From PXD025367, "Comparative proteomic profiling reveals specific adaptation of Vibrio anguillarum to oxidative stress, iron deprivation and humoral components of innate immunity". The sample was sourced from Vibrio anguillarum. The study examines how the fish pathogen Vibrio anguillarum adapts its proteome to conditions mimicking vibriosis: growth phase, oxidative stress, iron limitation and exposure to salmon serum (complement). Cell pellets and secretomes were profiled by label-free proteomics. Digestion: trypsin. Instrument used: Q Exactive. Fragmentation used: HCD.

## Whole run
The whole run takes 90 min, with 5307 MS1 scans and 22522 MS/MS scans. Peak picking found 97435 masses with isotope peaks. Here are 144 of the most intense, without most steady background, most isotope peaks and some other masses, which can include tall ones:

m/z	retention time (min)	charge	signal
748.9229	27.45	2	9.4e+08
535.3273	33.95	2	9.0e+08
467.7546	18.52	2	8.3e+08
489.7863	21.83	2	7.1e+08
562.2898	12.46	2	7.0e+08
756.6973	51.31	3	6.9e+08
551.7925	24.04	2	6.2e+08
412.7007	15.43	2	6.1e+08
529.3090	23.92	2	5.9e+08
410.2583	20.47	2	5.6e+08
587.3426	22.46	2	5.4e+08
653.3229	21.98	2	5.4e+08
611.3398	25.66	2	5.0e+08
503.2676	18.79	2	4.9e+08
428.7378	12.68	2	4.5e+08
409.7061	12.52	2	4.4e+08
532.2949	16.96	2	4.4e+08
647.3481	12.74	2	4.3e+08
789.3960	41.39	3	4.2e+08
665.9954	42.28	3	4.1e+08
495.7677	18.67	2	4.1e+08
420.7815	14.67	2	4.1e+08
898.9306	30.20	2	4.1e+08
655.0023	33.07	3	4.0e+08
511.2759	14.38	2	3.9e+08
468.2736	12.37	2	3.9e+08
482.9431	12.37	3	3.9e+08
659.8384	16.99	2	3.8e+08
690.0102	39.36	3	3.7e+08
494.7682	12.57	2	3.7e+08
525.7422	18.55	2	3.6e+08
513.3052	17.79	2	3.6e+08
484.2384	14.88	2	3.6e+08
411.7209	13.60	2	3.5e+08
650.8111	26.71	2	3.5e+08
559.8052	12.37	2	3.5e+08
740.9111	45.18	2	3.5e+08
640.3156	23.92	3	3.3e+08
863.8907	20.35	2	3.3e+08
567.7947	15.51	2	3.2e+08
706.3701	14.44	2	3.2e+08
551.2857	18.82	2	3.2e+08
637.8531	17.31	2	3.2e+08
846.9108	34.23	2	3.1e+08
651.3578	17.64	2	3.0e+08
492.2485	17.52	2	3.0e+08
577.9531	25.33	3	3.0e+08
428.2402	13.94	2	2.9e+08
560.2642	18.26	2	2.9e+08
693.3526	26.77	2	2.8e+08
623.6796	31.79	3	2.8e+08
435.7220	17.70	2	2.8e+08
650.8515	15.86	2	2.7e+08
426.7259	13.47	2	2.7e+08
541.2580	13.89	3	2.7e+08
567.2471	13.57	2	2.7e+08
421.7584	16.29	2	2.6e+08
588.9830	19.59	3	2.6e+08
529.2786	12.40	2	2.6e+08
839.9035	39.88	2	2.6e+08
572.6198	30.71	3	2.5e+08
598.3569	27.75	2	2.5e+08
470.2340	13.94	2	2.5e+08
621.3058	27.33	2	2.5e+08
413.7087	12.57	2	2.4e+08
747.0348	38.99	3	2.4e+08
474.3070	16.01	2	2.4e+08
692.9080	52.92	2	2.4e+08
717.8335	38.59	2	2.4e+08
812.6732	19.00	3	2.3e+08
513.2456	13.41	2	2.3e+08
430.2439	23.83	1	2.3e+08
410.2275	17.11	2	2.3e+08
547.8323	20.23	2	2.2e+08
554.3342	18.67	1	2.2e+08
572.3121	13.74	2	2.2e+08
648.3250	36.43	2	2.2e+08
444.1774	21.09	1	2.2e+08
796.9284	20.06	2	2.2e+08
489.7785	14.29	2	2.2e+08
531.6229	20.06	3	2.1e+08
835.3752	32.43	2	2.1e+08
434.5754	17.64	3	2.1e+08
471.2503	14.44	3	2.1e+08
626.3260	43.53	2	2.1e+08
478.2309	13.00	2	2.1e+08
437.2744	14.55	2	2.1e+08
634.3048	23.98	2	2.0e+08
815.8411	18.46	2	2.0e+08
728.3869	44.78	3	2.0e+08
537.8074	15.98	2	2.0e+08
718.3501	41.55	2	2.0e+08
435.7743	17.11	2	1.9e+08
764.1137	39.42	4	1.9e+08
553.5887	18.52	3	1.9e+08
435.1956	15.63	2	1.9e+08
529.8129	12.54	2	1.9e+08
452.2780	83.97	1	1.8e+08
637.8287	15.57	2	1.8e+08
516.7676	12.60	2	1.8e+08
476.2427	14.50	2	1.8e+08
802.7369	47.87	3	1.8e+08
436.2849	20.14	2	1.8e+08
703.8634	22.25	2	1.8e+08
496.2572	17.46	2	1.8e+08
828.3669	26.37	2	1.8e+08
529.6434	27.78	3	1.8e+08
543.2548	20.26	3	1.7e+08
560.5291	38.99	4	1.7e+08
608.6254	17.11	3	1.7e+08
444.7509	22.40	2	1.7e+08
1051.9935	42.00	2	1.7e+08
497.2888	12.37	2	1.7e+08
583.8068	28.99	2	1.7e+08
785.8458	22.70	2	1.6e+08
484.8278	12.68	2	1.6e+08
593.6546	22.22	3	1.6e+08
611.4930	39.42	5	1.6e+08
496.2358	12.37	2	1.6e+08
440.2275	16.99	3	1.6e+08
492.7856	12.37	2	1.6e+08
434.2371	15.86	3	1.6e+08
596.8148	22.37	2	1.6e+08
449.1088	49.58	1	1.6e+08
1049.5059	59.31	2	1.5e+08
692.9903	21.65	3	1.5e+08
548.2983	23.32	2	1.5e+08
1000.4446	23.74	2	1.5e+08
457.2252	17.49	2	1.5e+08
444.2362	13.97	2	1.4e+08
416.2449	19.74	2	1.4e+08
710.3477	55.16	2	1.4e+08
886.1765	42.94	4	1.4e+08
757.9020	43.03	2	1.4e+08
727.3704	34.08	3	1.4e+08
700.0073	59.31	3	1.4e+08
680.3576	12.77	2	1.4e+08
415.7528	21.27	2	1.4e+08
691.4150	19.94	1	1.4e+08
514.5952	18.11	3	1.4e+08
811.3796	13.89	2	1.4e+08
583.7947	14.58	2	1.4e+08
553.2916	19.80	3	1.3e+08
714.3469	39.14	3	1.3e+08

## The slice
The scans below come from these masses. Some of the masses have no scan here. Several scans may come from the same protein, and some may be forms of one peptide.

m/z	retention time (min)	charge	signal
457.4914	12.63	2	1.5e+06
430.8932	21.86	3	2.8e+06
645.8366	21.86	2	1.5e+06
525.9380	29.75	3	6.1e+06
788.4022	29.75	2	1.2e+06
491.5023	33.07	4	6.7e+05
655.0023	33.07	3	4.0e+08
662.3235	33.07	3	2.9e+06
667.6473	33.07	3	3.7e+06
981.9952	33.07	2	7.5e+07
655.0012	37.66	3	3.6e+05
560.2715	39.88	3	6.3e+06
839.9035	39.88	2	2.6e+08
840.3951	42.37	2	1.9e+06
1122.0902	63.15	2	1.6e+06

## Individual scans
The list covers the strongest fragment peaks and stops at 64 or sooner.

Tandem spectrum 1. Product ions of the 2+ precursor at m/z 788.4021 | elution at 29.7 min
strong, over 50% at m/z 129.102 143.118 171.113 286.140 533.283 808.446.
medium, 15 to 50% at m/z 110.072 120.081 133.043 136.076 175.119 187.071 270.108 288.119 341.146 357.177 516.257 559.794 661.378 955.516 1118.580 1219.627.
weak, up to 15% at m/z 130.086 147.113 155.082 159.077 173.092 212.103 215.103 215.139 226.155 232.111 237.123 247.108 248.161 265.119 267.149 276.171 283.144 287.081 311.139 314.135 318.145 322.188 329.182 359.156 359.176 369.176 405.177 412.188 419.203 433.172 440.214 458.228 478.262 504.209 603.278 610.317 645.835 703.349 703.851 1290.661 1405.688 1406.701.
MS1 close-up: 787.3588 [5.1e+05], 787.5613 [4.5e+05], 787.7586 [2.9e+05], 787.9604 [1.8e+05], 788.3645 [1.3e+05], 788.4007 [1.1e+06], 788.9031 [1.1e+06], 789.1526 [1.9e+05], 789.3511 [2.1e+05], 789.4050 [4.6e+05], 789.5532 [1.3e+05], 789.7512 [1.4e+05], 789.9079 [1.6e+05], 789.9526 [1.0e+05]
Candidate: AVDATYFFKPNFR
Confidence: 99%
What each peak is: imm F = 120.081 | imm Y = 136.076 | a2 = 143.118 | int AT-H2O = 155.082 | int DA-CO = 159.077 | b2 = 171.113 | int AT = 173.092 | y1 = 175.119 | int DA = 187.071 | int PN = 212.103 | int VD = 215.103 | int KP = 226.155 | int TY-CO = 237.123 | int TY-H2O = 247.108 | int TY = 265.119 | int DAT-H2O = 270.108 | int FK = 276.171 | int YF-CO = 283.144 | b3 = 286.140 | int DAT = 288.119 | int YF = 311.139 | y2 = 322.188 | a4 = 329.182 | b4 = 357.177 | int TYF = 412.188 | y3-NH3 = 419.203 | b5-H2O = 440.214 | b5 = 458.228 | y7²⁺ = 478.262 | y4-NH3 = 516.257 | y4 = 533.283 | y8²⁺ = 559.794 | b6-H2O = 603.278 | y9²⁺ = 610.317 | y10²⁺ = 645.835 | y5 = 661.378 | y11²⁺ = 703.349 | y11²⁺+i = 703.851 | y6 = 808.446 | y7 = 955.516 | y8 = 1118.580 | y9 = 1219.627 | y10 = 1290.661 | y11 = 1405.688 | y11+i = 1406.701

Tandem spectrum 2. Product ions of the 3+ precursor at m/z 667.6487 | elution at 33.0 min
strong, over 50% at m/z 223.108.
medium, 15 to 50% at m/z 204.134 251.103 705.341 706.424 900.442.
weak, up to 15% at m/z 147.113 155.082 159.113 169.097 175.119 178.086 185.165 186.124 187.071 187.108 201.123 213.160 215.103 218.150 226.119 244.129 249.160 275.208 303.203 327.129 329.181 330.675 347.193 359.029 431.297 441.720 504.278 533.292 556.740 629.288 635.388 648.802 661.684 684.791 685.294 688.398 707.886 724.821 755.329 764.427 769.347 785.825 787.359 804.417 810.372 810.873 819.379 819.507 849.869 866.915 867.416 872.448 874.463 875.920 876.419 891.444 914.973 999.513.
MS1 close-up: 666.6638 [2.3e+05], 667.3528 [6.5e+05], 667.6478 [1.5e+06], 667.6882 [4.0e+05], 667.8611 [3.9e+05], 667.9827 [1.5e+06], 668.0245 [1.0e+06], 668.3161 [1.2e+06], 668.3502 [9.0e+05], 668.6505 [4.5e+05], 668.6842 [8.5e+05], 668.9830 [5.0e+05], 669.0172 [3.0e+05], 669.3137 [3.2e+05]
Candidate: SYISYNFNLLDSDKVGK with a calcium ion in place of two protons (+37.947 Da); the site is not settled
Confidence: 40%
What each peak is: y1 = 147.113 | y2-H2O = 186.124 | y2-NH3 = 187.108 | y2 = 204.134 | a2 = 223.108 | b2 = 251.103 | y3 = 303.203 | y4 = 431.297 | y14-H2O²⁺ = 810.372 | y14-H2O²⁺+i = 810.873 | y14²⁺ = 819.379 | b14²⁺ = 849.869 | y15-H2O²⁺ = 866.915 | y15-H2O²⁺+i = 867.416 | y15²⁺ = 875.920 | y15²⁺+i = 876.419

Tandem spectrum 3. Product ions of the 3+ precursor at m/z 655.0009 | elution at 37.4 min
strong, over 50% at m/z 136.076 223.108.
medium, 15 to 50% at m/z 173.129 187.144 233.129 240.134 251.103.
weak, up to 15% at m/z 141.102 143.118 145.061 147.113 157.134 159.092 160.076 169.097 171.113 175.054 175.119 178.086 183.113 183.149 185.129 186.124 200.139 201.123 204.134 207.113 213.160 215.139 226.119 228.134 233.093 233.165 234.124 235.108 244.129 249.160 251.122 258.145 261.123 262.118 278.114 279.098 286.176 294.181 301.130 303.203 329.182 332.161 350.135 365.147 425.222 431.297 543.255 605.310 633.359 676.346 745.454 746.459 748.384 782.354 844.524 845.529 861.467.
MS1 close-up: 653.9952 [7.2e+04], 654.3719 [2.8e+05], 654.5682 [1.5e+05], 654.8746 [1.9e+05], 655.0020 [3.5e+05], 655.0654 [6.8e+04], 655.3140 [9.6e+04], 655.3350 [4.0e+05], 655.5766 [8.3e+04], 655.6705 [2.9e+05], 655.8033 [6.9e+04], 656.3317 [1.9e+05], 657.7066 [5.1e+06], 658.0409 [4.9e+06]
Candidate: SYISYNFNLLDSDKVGK
Confidence: 99%
What each peak is: imm Y = 136.076 | y1 = 147.113 | int IS-CO = 173.129 | int IS-H2O = 183.113 | y2-H2O = 186.124 | int NL-CO = 200.139 | int IS = 201.123 | y2 = 204.134 | a2 = 223.108 | int NL = 228.134 | b2-H2O = 233.093 | int NF-CO = 234.124 | int DK = 244.129 | b2 = 251.103 | int NF = 262.118 | int YN = 278.114 | y3-NH3 = 286.176 | y3 = 303.203 | int SYN = 365.147 | y4 = 431.297 | y6 = 633.359 | y7 = 748.384 | y8 = 861.467

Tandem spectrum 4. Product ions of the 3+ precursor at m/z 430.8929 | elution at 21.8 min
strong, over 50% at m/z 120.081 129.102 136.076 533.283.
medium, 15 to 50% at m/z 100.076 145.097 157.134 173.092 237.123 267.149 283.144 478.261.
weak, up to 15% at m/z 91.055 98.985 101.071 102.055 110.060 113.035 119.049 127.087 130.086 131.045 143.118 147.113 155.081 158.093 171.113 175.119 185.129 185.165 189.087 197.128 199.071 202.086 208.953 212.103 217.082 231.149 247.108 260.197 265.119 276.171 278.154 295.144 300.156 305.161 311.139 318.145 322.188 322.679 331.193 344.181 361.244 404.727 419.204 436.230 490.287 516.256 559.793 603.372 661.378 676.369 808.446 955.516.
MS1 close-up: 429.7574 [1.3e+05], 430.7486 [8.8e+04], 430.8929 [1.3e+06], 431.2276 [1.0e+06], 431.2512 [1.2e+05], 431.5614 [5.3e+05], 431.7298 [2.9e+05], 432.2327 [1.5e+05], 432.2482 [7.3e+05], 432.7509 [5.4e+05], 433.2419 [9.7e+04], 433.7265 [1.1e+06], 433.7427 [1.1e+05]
Relative to scan 1, this peptide measures about 285.13 Da lighter. The peaks in common include that scan's y1, y2, y4, y5, y6, y7, y7²⁺ and y8²⁺. Moved by the same mass: that scan's b5 to 173.092 (b2 here).
Candidate: ATYFFKPNFR
Confidence: 99%
What each peak is: imm F = 120.081 | imm Y = 136.076 | a2 = 145.097 | b2-H2O = 155.081 | y1-NH3 = 158.093 | b2 = 173.092 | y1 = 175.119 | int PN = 212.103 | int TY-CO = 237.123 | int TY-H2O = 247.108 | int TY = 265.119 | y4²⁺ = 267.149 | int FK = 276.171 | int YF-CO = 283.144 | int FF = 295.144 | y2-NH3 = 305.161 | int YF = 311.139 | b3-H2O = 318.145 | y2 = 322.188 | y5-NH3²⁺ = 322.679 | y5²⁺ = 331.193 | y6²⁺ = 404.727 | y3-NH3 = 419.204 | y3 = 436.230 | y7²⁺ = 478.261 | y4-NH3 = 516.256 | y4 = 533.283 | y8²⁺ = 559.793 | y5 = 661.378 | y6 = 808.446 | y7 = 955.516

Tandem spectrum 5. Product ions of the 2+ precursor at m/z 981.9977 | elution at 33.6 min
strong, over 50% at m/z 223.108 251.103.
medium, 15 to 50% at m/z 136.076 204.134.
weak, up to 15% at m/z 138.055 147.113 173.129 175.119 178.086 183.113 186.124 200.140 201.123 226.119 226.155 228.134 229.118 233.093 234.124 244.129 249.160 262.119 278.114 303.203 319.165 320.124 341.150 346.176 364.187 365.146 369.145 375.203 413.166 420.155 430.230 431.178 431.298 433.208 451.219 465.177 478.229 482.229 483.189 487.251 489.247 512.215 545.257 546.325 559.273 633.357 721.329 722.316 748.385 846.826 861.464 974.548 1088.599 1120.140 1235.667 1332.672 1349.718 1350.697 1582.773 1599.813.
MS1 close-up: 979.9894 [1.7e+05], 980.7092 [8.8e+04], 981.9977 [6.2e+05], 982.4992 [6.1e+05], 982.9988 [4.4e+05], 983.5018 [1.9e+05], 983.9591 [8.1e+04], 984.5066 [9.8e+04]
Same neutral mass as scan 3, at another charge, but 4 min earlier. Shared peaks include that scan's b2, y1, y2, y3, y4, y6, y7 and y8.
Candidate: SYISYNFNLLDSDKVGK
Confidence: 99%
What each peak is: imm Y = 136.076 | y1 = 147.113 | int IS-CO = 173.129 | int IS-H2O = 183.113 | y2-H2O = 186.124 | int NL-CO = 200.140 | int IS = 201.123 | y2 = 204.134 | a2 = 223.108 | int NL = 228.134 | int LD = 229.118 | b2-H2O = 233.093 | int NF-CO = 234.124 | int DK = 244.129 | b2 = 251.103 | int NF = 262.119 | int YN = 278.114 | y3 = 303.203 | b3-H2O = 346.176 | b3 = 364.187 | int SYN = 365.146 | int FNL = 375.203 | int SDKV = 430.230 | int LDSD = 431.178 | y4 = 431.298 | b4-H2O = 433.208 | b4 = 451.219 | int ISYN = 478.229 | int NFNL = 489.247 | int SYNF = 512.215 | y5 = 546.325 | y6 = 633.357 | y7 = 748.385 | y8 = 861.464 | y9 = 974.548 | y10 = 1088.599 | y11 = 1235.667 | y12-NH3 = 1332.672 | y12 = 1349.718 | y14-NH3 = 1582.773 | y14 = 1599.813

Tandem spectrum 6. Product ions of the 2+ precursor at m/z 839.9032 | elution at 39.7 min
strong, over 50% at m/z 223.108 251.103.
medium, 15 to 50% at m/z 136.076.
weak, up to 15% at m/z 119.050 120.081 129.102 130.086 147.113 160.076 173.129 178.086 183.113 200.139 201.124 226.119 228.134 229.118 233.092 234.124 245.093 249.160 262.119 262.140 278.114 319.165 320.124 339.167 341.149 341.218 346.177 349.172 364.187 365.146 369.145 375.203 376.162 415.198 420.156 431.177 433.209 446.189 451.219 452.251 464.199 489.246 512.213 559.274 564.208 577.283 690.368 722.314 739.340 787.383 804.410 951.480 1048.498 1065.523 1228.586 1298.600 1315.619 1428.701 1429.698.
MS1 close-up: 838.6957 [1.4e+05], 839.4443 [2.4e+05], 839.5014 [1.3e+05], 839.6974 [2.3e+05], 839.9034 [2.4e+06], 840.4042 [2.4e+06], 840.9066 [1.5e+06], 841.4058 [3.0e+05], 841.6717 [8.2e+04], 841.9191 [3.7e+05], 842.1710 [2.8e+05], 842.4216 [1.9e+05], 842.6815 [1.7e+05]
Against scan 5, this peptide measures about 284.19 Da lighter. Recurring here: scan 5's b2, b3, b4 and y1. Moved by the same mass: scan 5's y5 to 262.140 (y2 here), y6 to 349.172 (y3 here), y7 to 464.199 (y4 here), y8 to 577.283 (y5 here), y9 to 690.368 (y6 here).
Candidate: SYISYNFNLLDSDK
Confidence: 99%
What each peak is: imm F = 120.081 | y1-H2O = 129.102 | y1-NH3 = 130.086 | imm Y = 136.076 | y1 = 147.113 | int IS-CO = 173.129 | int IS-H2O = 183.113 | int NL-CO = 200.139 | int IS = 201.124 | a2 = 223.108 | int NL = 228.134 | int LD = 229.118 | b2-H2O = 233.092 | int NF-CO = 234.124 | b2 = 251.103 | int NF = 262.119 | y2 = 262.140 | int YN = 278.114 | int NLL = 341.218 | b3-H2O = 346.177 | y3 = 349.172 | b3 = 364.187 | int SYN = 365.146 | int FNL = 375.203 | int NFN = 376.162 | int LDSD = 431.177 | b4-H2O = 433.209 | y4-H2O = 446.189 | b4 = 451.219 | y4 = 464.199 | int NFNL = 489.246 | int SYNF = 512.213 | y5-H2O = 559.274 | y5 = 577.283 | y6 = 690.368 | y7-NH3 = 787.383 | y7 = 804.410 | y8 = 951.480 | y9-NH3 = 1048.498 | y9 = 1065.523 | y10 = 1228.586 | y11-NH3 = 1298.600 | y11 = 1315.619 | y12 = 1428.701 | y12+i = 1429.698

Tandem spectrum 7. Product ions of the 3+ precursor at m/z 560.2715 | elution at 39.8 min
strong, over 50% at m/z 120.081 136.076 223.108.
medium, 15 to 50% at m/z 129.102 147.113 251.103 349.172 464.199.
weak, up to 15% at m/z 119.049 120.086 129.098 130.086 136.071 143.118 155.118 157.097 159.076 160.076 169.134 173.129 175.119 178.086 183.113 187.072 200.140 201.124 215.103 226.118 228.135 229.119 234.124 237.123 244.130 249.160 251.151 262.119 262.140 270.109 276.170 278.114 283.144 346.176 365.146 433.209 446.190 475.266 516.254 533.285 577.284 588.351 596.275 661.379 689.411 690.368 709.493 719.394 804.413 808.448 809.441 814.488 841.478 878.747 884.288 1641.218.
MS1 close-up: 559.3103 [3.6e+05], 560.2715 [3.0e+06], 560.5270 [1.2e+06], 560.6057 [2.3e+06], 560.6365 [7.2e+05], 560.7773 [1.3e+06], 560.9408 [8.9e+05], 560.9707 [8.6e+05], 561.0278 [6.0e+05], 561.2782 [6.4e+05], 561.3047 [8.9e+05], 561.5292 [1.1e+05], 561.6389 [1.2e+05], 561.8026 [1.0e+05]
The same neutral mass as scan 6, in a different charge state and at about the same time. Recurring here: scan 6's b2, y1, y2, y3, y4, y5, y6 and y7.
Candidate: SYISYNFNLLDSDK
Confidence: 99%
What each peak is: imm F = 120.081 | y1-H2O = 129.102 | y1-NH3 = 130.086 | imm Y = 136.076 | y1 = 147.113 | int IS-CO = 173.129 | int IS-H2O = 183.113 | int NL-CO = 200.140 | int IS = 201.124 | a2 = 223.108 | int NL = 228.135 | int LD = 229.119 | int NF-CO = 234.124 | y2-H2O = 244.130 | b2 = 251.103 | int NF = 262.119 | y2 = 262.140 | int YN = 278.114 | b3-H2O = 346.176 | y3 = 349.172 | int SYN = 365.146 | b4-H2O = 433.209 | y4-H2O = 446.190 | y4 = 464.199 | y5 = 577.284 | b5-H2O = 596.275 | y6 = 690.368 | y7 = 804.413

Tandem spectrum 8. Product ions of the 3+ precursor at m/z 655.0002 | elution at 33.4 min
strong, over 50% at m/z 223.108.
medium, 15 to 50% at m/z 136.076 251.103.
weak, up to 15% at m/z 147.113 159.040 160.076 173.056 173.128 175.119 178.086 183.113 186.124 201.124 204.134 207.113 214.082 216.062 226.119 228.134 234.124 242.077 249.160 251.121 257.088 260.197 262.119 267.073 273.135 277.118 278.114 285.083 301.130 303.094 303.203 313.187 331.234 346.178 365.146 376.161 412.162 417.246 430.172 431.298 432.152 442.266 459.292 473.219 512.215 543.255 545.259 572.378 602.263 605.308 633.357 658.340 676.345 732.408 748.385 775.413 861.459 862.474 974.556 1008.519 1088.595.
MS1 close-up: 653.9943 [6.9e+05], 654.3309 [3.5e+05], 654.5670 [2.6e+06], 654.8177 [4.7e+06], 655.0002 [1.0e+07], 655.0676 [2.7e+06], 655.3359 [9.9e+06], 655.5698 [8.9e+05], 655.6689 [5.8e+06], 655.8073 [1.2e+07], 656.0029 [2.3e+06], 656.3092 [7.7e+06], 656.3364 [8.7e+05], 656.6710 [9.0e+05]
The same neutral mass as scan 5, in a different charge state and at about the same time. The peaks in common include that scan's y1, y2, y3, y4, y6, y7, y9 and y10.
Candidate: SYISYNFNLLDSDKVGK
Confidence: 99%
What each peak is: imm Y = 136.076 | y1 = 147.113 | int IS-CO = 173.128 | int IS-H2O = 183.113 | y2-H2O = 186.124 | int IS = 201.124 | y2 = 204.134 | a2 = 223.108 | int NL = 228.134 | int NF-CO = 234.124 | b2 = 251.103 | int NF = 262.119 | int YN = 278.114 | y3 = 303.203 | b3-H2O = 346.178 | int SYN = 365.146 | int NFN = 376.161 | y4 = 431.298 | int SYNF = 512.215 | y6 = 633.357 | y7 = 748.385 | y9 = 974.556 | y10 = 1088.595

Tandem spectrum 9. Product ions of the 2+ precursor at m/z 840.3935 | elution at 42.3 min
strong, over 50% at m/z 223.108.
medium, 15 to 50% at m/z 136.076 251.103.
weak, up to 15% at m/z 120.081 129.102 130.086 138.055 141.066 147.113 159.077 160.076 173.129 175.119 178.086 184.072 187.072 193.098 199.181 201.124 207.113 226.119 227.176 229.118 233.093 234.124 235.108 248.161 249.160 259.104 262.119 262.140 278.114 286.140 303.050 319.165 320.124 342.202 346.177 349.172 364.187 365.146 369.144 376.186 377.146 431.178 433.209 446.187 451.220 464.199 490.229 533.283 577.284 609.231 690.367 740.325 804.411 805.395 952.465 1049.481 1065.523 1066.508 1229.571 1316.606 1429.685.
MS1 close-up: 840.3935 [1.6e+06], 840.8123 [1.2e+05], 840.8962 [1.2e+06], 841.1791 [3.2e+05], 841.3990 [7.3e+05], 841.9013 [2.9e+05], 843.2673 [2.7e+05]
Against scan 7, the neutral mass is about 0.98 Da heavier. Recurring here: that scan's b2, y1, y2, y3, y4, y5 and y6. Shifted by that mass: scan 7's y7 to 805.395.
Candidate: SYISYNFN[Deamidated]LLDSDK
Confidence: 98%
What each peak is: imm F = 120.081 | y1-H2O = 129.102 | y1-NH3 = 130.086 | imm Y = 136.076 | y1 = 147.113 | int IS-CO = 173.129 | int LL-CO = 199.181 | int IS = 201.124 | a2 = 223.108 | int LL = 227.176 | int N[Deamidated]L = 229.118 | b2-H2O = 233.093 | int NF-CO = 234.124 | b2 = 251.103 | int NF = 262.119 | y2 = 262.140 | int YN = 278.114 | int N[Deamidated]LL = 342.202 | b3-H2O = 346.177 | y3 = 349.172 | b3 = 364.187 | int SYN = 365.146 | int FN[Deamidated]L = 376.186 | int NFN[Deamidated] = 377.146 | int LDSD = 431.178 | b4-H2O = 433.209 | y4-H2O = 446.187 | b4 = 451.220 | y4 = 464.199 | int NFN[Deamidated]L = 490.229 | y5 = 577.284 | y6 = 690.367 | y7 = 805.395 | y8 = 952.465 | y9-NH3 = 1049.481 | y9 = 1066.508 | y10 = 1229.571 | y11 = 1316.606 | y12 = 1429.685

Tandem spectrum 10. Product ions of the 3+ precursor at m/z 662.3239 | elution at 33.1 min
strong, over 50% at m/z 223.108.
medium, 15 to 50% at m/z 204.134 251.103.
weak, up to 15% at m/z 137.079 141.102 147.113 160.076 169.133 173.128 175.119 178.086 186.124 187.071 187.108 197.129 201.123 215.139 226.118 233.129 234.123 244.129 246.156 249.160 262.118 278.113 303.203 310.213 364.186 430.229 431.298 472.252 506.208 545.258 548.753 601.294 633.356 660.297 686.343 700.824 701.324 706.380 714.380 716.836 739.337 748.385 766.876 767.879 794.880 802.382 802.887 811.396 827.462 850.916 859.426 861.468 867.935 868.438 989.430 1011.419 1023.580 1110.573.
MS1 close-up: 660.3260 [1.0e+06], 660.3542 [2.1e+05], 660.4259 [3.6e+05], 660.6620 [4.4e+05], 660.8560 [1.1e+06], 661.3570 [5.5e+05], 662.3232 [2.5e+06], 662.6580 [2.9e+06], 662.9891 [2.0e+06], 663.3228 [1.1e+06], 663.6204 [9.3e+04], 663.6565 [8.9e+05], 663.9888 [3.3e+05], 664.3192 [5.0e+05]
Candidate: none found

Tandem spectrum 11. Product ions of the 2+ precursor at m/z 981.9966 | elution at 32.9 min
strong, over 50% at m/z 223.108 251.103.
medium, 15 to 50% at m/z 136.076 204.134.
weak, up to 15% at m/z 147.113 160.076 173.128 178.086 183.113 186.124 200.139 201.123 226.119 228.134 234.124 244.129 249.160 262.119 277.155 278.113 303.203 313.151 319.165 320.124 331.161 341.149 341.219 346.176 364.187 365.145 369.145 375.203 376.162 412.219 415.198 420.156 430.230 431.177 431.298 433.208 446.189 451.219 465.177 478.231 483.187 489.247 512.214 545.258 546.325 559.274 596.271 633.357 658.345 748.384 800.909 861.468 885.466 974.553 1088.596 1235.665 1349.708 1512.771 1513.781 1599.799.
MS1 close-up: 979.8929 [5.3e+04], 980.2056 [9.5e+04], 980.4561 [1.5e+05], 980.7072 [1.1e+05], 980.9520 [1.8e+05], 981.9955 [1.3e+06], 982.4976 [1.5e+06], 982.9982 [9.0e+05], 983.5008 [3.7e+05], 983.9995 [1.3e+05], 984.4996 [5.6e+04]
Same neutral mass as scan 8, at another charge. Shared peaks include that scan's y1, y2, y3, y4, y6, y7, y9 and y10.
Candidate: SYISYNFNLLDSDKVGK
Confidence: 99%
What each peak is: imm Y = 136.076 | y1 = 147.113 | int IS-CO = 173.128 | int IS-H2O = 183.113 | y2-H2O = 186.124 | int NL-CO = 200.139 | int IS = 201.123 | y2 = 204.134 | a2 = 223.108 | int NL = 228.134 | int NF-CO = 234.124 | int DK = 244.129 | int YI-CO = 249.160 | b2 = 251.103 | int NF = 262.119 | int YI = 277.155 | int YN = 278.113 | y3 = 303.203 | int SDK-H2O = 313.151 | int SDK = 331.161 | int NLL = 341.219 | b3-H2O = 346.176 | b3 = 364.187 | int SYN = 365.145 | int FNL = 375.203 | int NFN = 376.162 | int SDKV = 430.230 | int LDSD = 431.177 | y4 = 431.298 | b4-H2O = 433.208 | int DSDK = 446.189 | b4 = 451.219 | int ISYN = 478.231 | int NFNL = 489.247 | int SYNF = 512.214 | y5 = 546.325 | b5-H2O = 596.271 | y6 = 633.357 | y7 = 748.384 | y8 = 861.468 | y9 = 974.553 | y10 = 1088.596 | y11 = 1235.665 | y12 = 1349.708 | y13 = 1512.771 | y13+i = 1513.781 | y14 = 1599.799

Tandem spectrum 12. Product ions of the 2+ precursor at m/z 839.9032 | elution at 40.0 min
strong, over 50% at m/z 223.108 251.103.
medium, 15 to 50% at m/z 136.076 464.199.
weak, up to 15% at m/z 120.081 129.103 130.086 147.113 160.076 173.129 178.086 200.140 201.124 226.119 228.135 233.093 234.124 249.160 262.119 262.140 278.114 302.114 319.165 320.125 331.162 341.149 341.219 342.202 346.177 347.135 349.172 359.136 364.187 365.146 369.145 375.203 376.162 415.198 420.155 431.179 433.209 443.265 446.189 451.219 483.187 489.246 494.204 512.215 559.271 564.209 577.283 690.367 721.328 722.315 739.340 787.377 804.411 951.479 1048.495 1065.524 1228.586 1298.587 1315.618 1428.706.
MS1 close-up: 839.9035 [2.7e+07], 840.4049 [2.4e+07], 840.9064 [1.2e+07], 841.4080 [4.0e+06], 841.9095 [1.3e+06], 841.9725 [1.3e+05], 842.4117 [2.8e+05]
The same precursor as scan 6 and at about the same time. Recurring here: that scan's y5, y6, y7, y8, y9, y10, y11 and y12.
Candidate: SYISYNFNLLDSDK
Confidence: 99%
What each peak is: imm F = 120.081 | y1-H2O = 129.103 | y1-NH3 = 130.086 | imm Y = 136.076 | y1 = 147.113 | int IS-CO = 173.129 | int NL-CO = 200.140 | int IS = 201.124 | a2 = 223.108 | int NL = 228.135 | b2-H2O = 233.093 | int NF-CO = 234.124 | b2 = 251.103 | int NF = 262.119 | y2 = 262.140 | int YN = 278.114 | y3-H2O = 331.162 | int NLL = 341.219 | int LLD = 342.202 | b3-H2O = 346.177 | int SYN-H2O = 347.135 | y3 = 349.172 | b3 = 364.187 | int SYN = 365.146 | int FNL = 375.203 | int NFN = 376.162 | int LDSD = 431.179 | b4-H2O = 433.209 | y4-H2O = 446.189 | b4 = 451.219 | y4 = 464.199 | int NFNL = 489.246 | int SYNF = 512.215 | y5-H2O = 559.271 | y5 = 577.283 | y6 = 690.367 | y7-NH3 = 787.377 | y7 = 804.411 | y8 = 951.479 | y9-NH3 = 1048.495 | y9 = 1065.524 | y10 = 1228.586 | y11-NH3 = 1298.587 | y11 = 1315.618 | y12 = 1428.706

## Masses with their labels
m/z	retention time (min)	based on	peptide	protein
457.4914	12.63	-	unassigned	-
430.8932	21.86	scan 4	ATYFFKPNFR	ompU
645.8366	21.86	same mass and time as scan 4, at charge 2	ATYFFKPNFR	ompU
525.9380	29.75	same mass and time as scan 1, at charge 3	AVDATYFFKPNFR	ompU
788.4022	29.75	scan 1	AVDATYFFKPNFR	ompU
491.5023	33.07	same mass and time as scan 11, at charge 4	SYISYNFNLLDSDKVGK	ompU
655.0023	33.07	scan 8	SYISYNFNLLDSDKVGK	ompU
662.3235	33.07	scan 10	unassigned	-
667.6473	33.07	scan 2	SYISYNFNLLDSDKVGK and a calcium ion in place of two protons (+37.947 Da), position not fixed by the fragments (only a guess)	ompU, if the peptide is right
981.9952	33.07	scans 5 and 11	SYISYNFNLLDSDKVGK	ompU
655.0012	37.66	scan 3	SYISYNFNLLDSDKVGK	ompU
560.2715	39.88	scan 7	SYISYNFNLLDSDK	ompU
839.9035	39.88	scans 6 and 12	SYISYNFNLLDSDK	ompU
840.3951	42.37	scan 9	SYISYNFN[Deamidated]LLDSDK	ompU
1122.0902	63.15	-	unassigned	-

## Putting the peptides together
- Scans 1, 3, 4, 5, 6, 7, 8, 9, 11 and 12: 4 peptides of Major outer membrane protein OmpU (ompU, Q8GD13). These scans cover residues 286-315 of its 330 residues. Scan 2 may belong here too.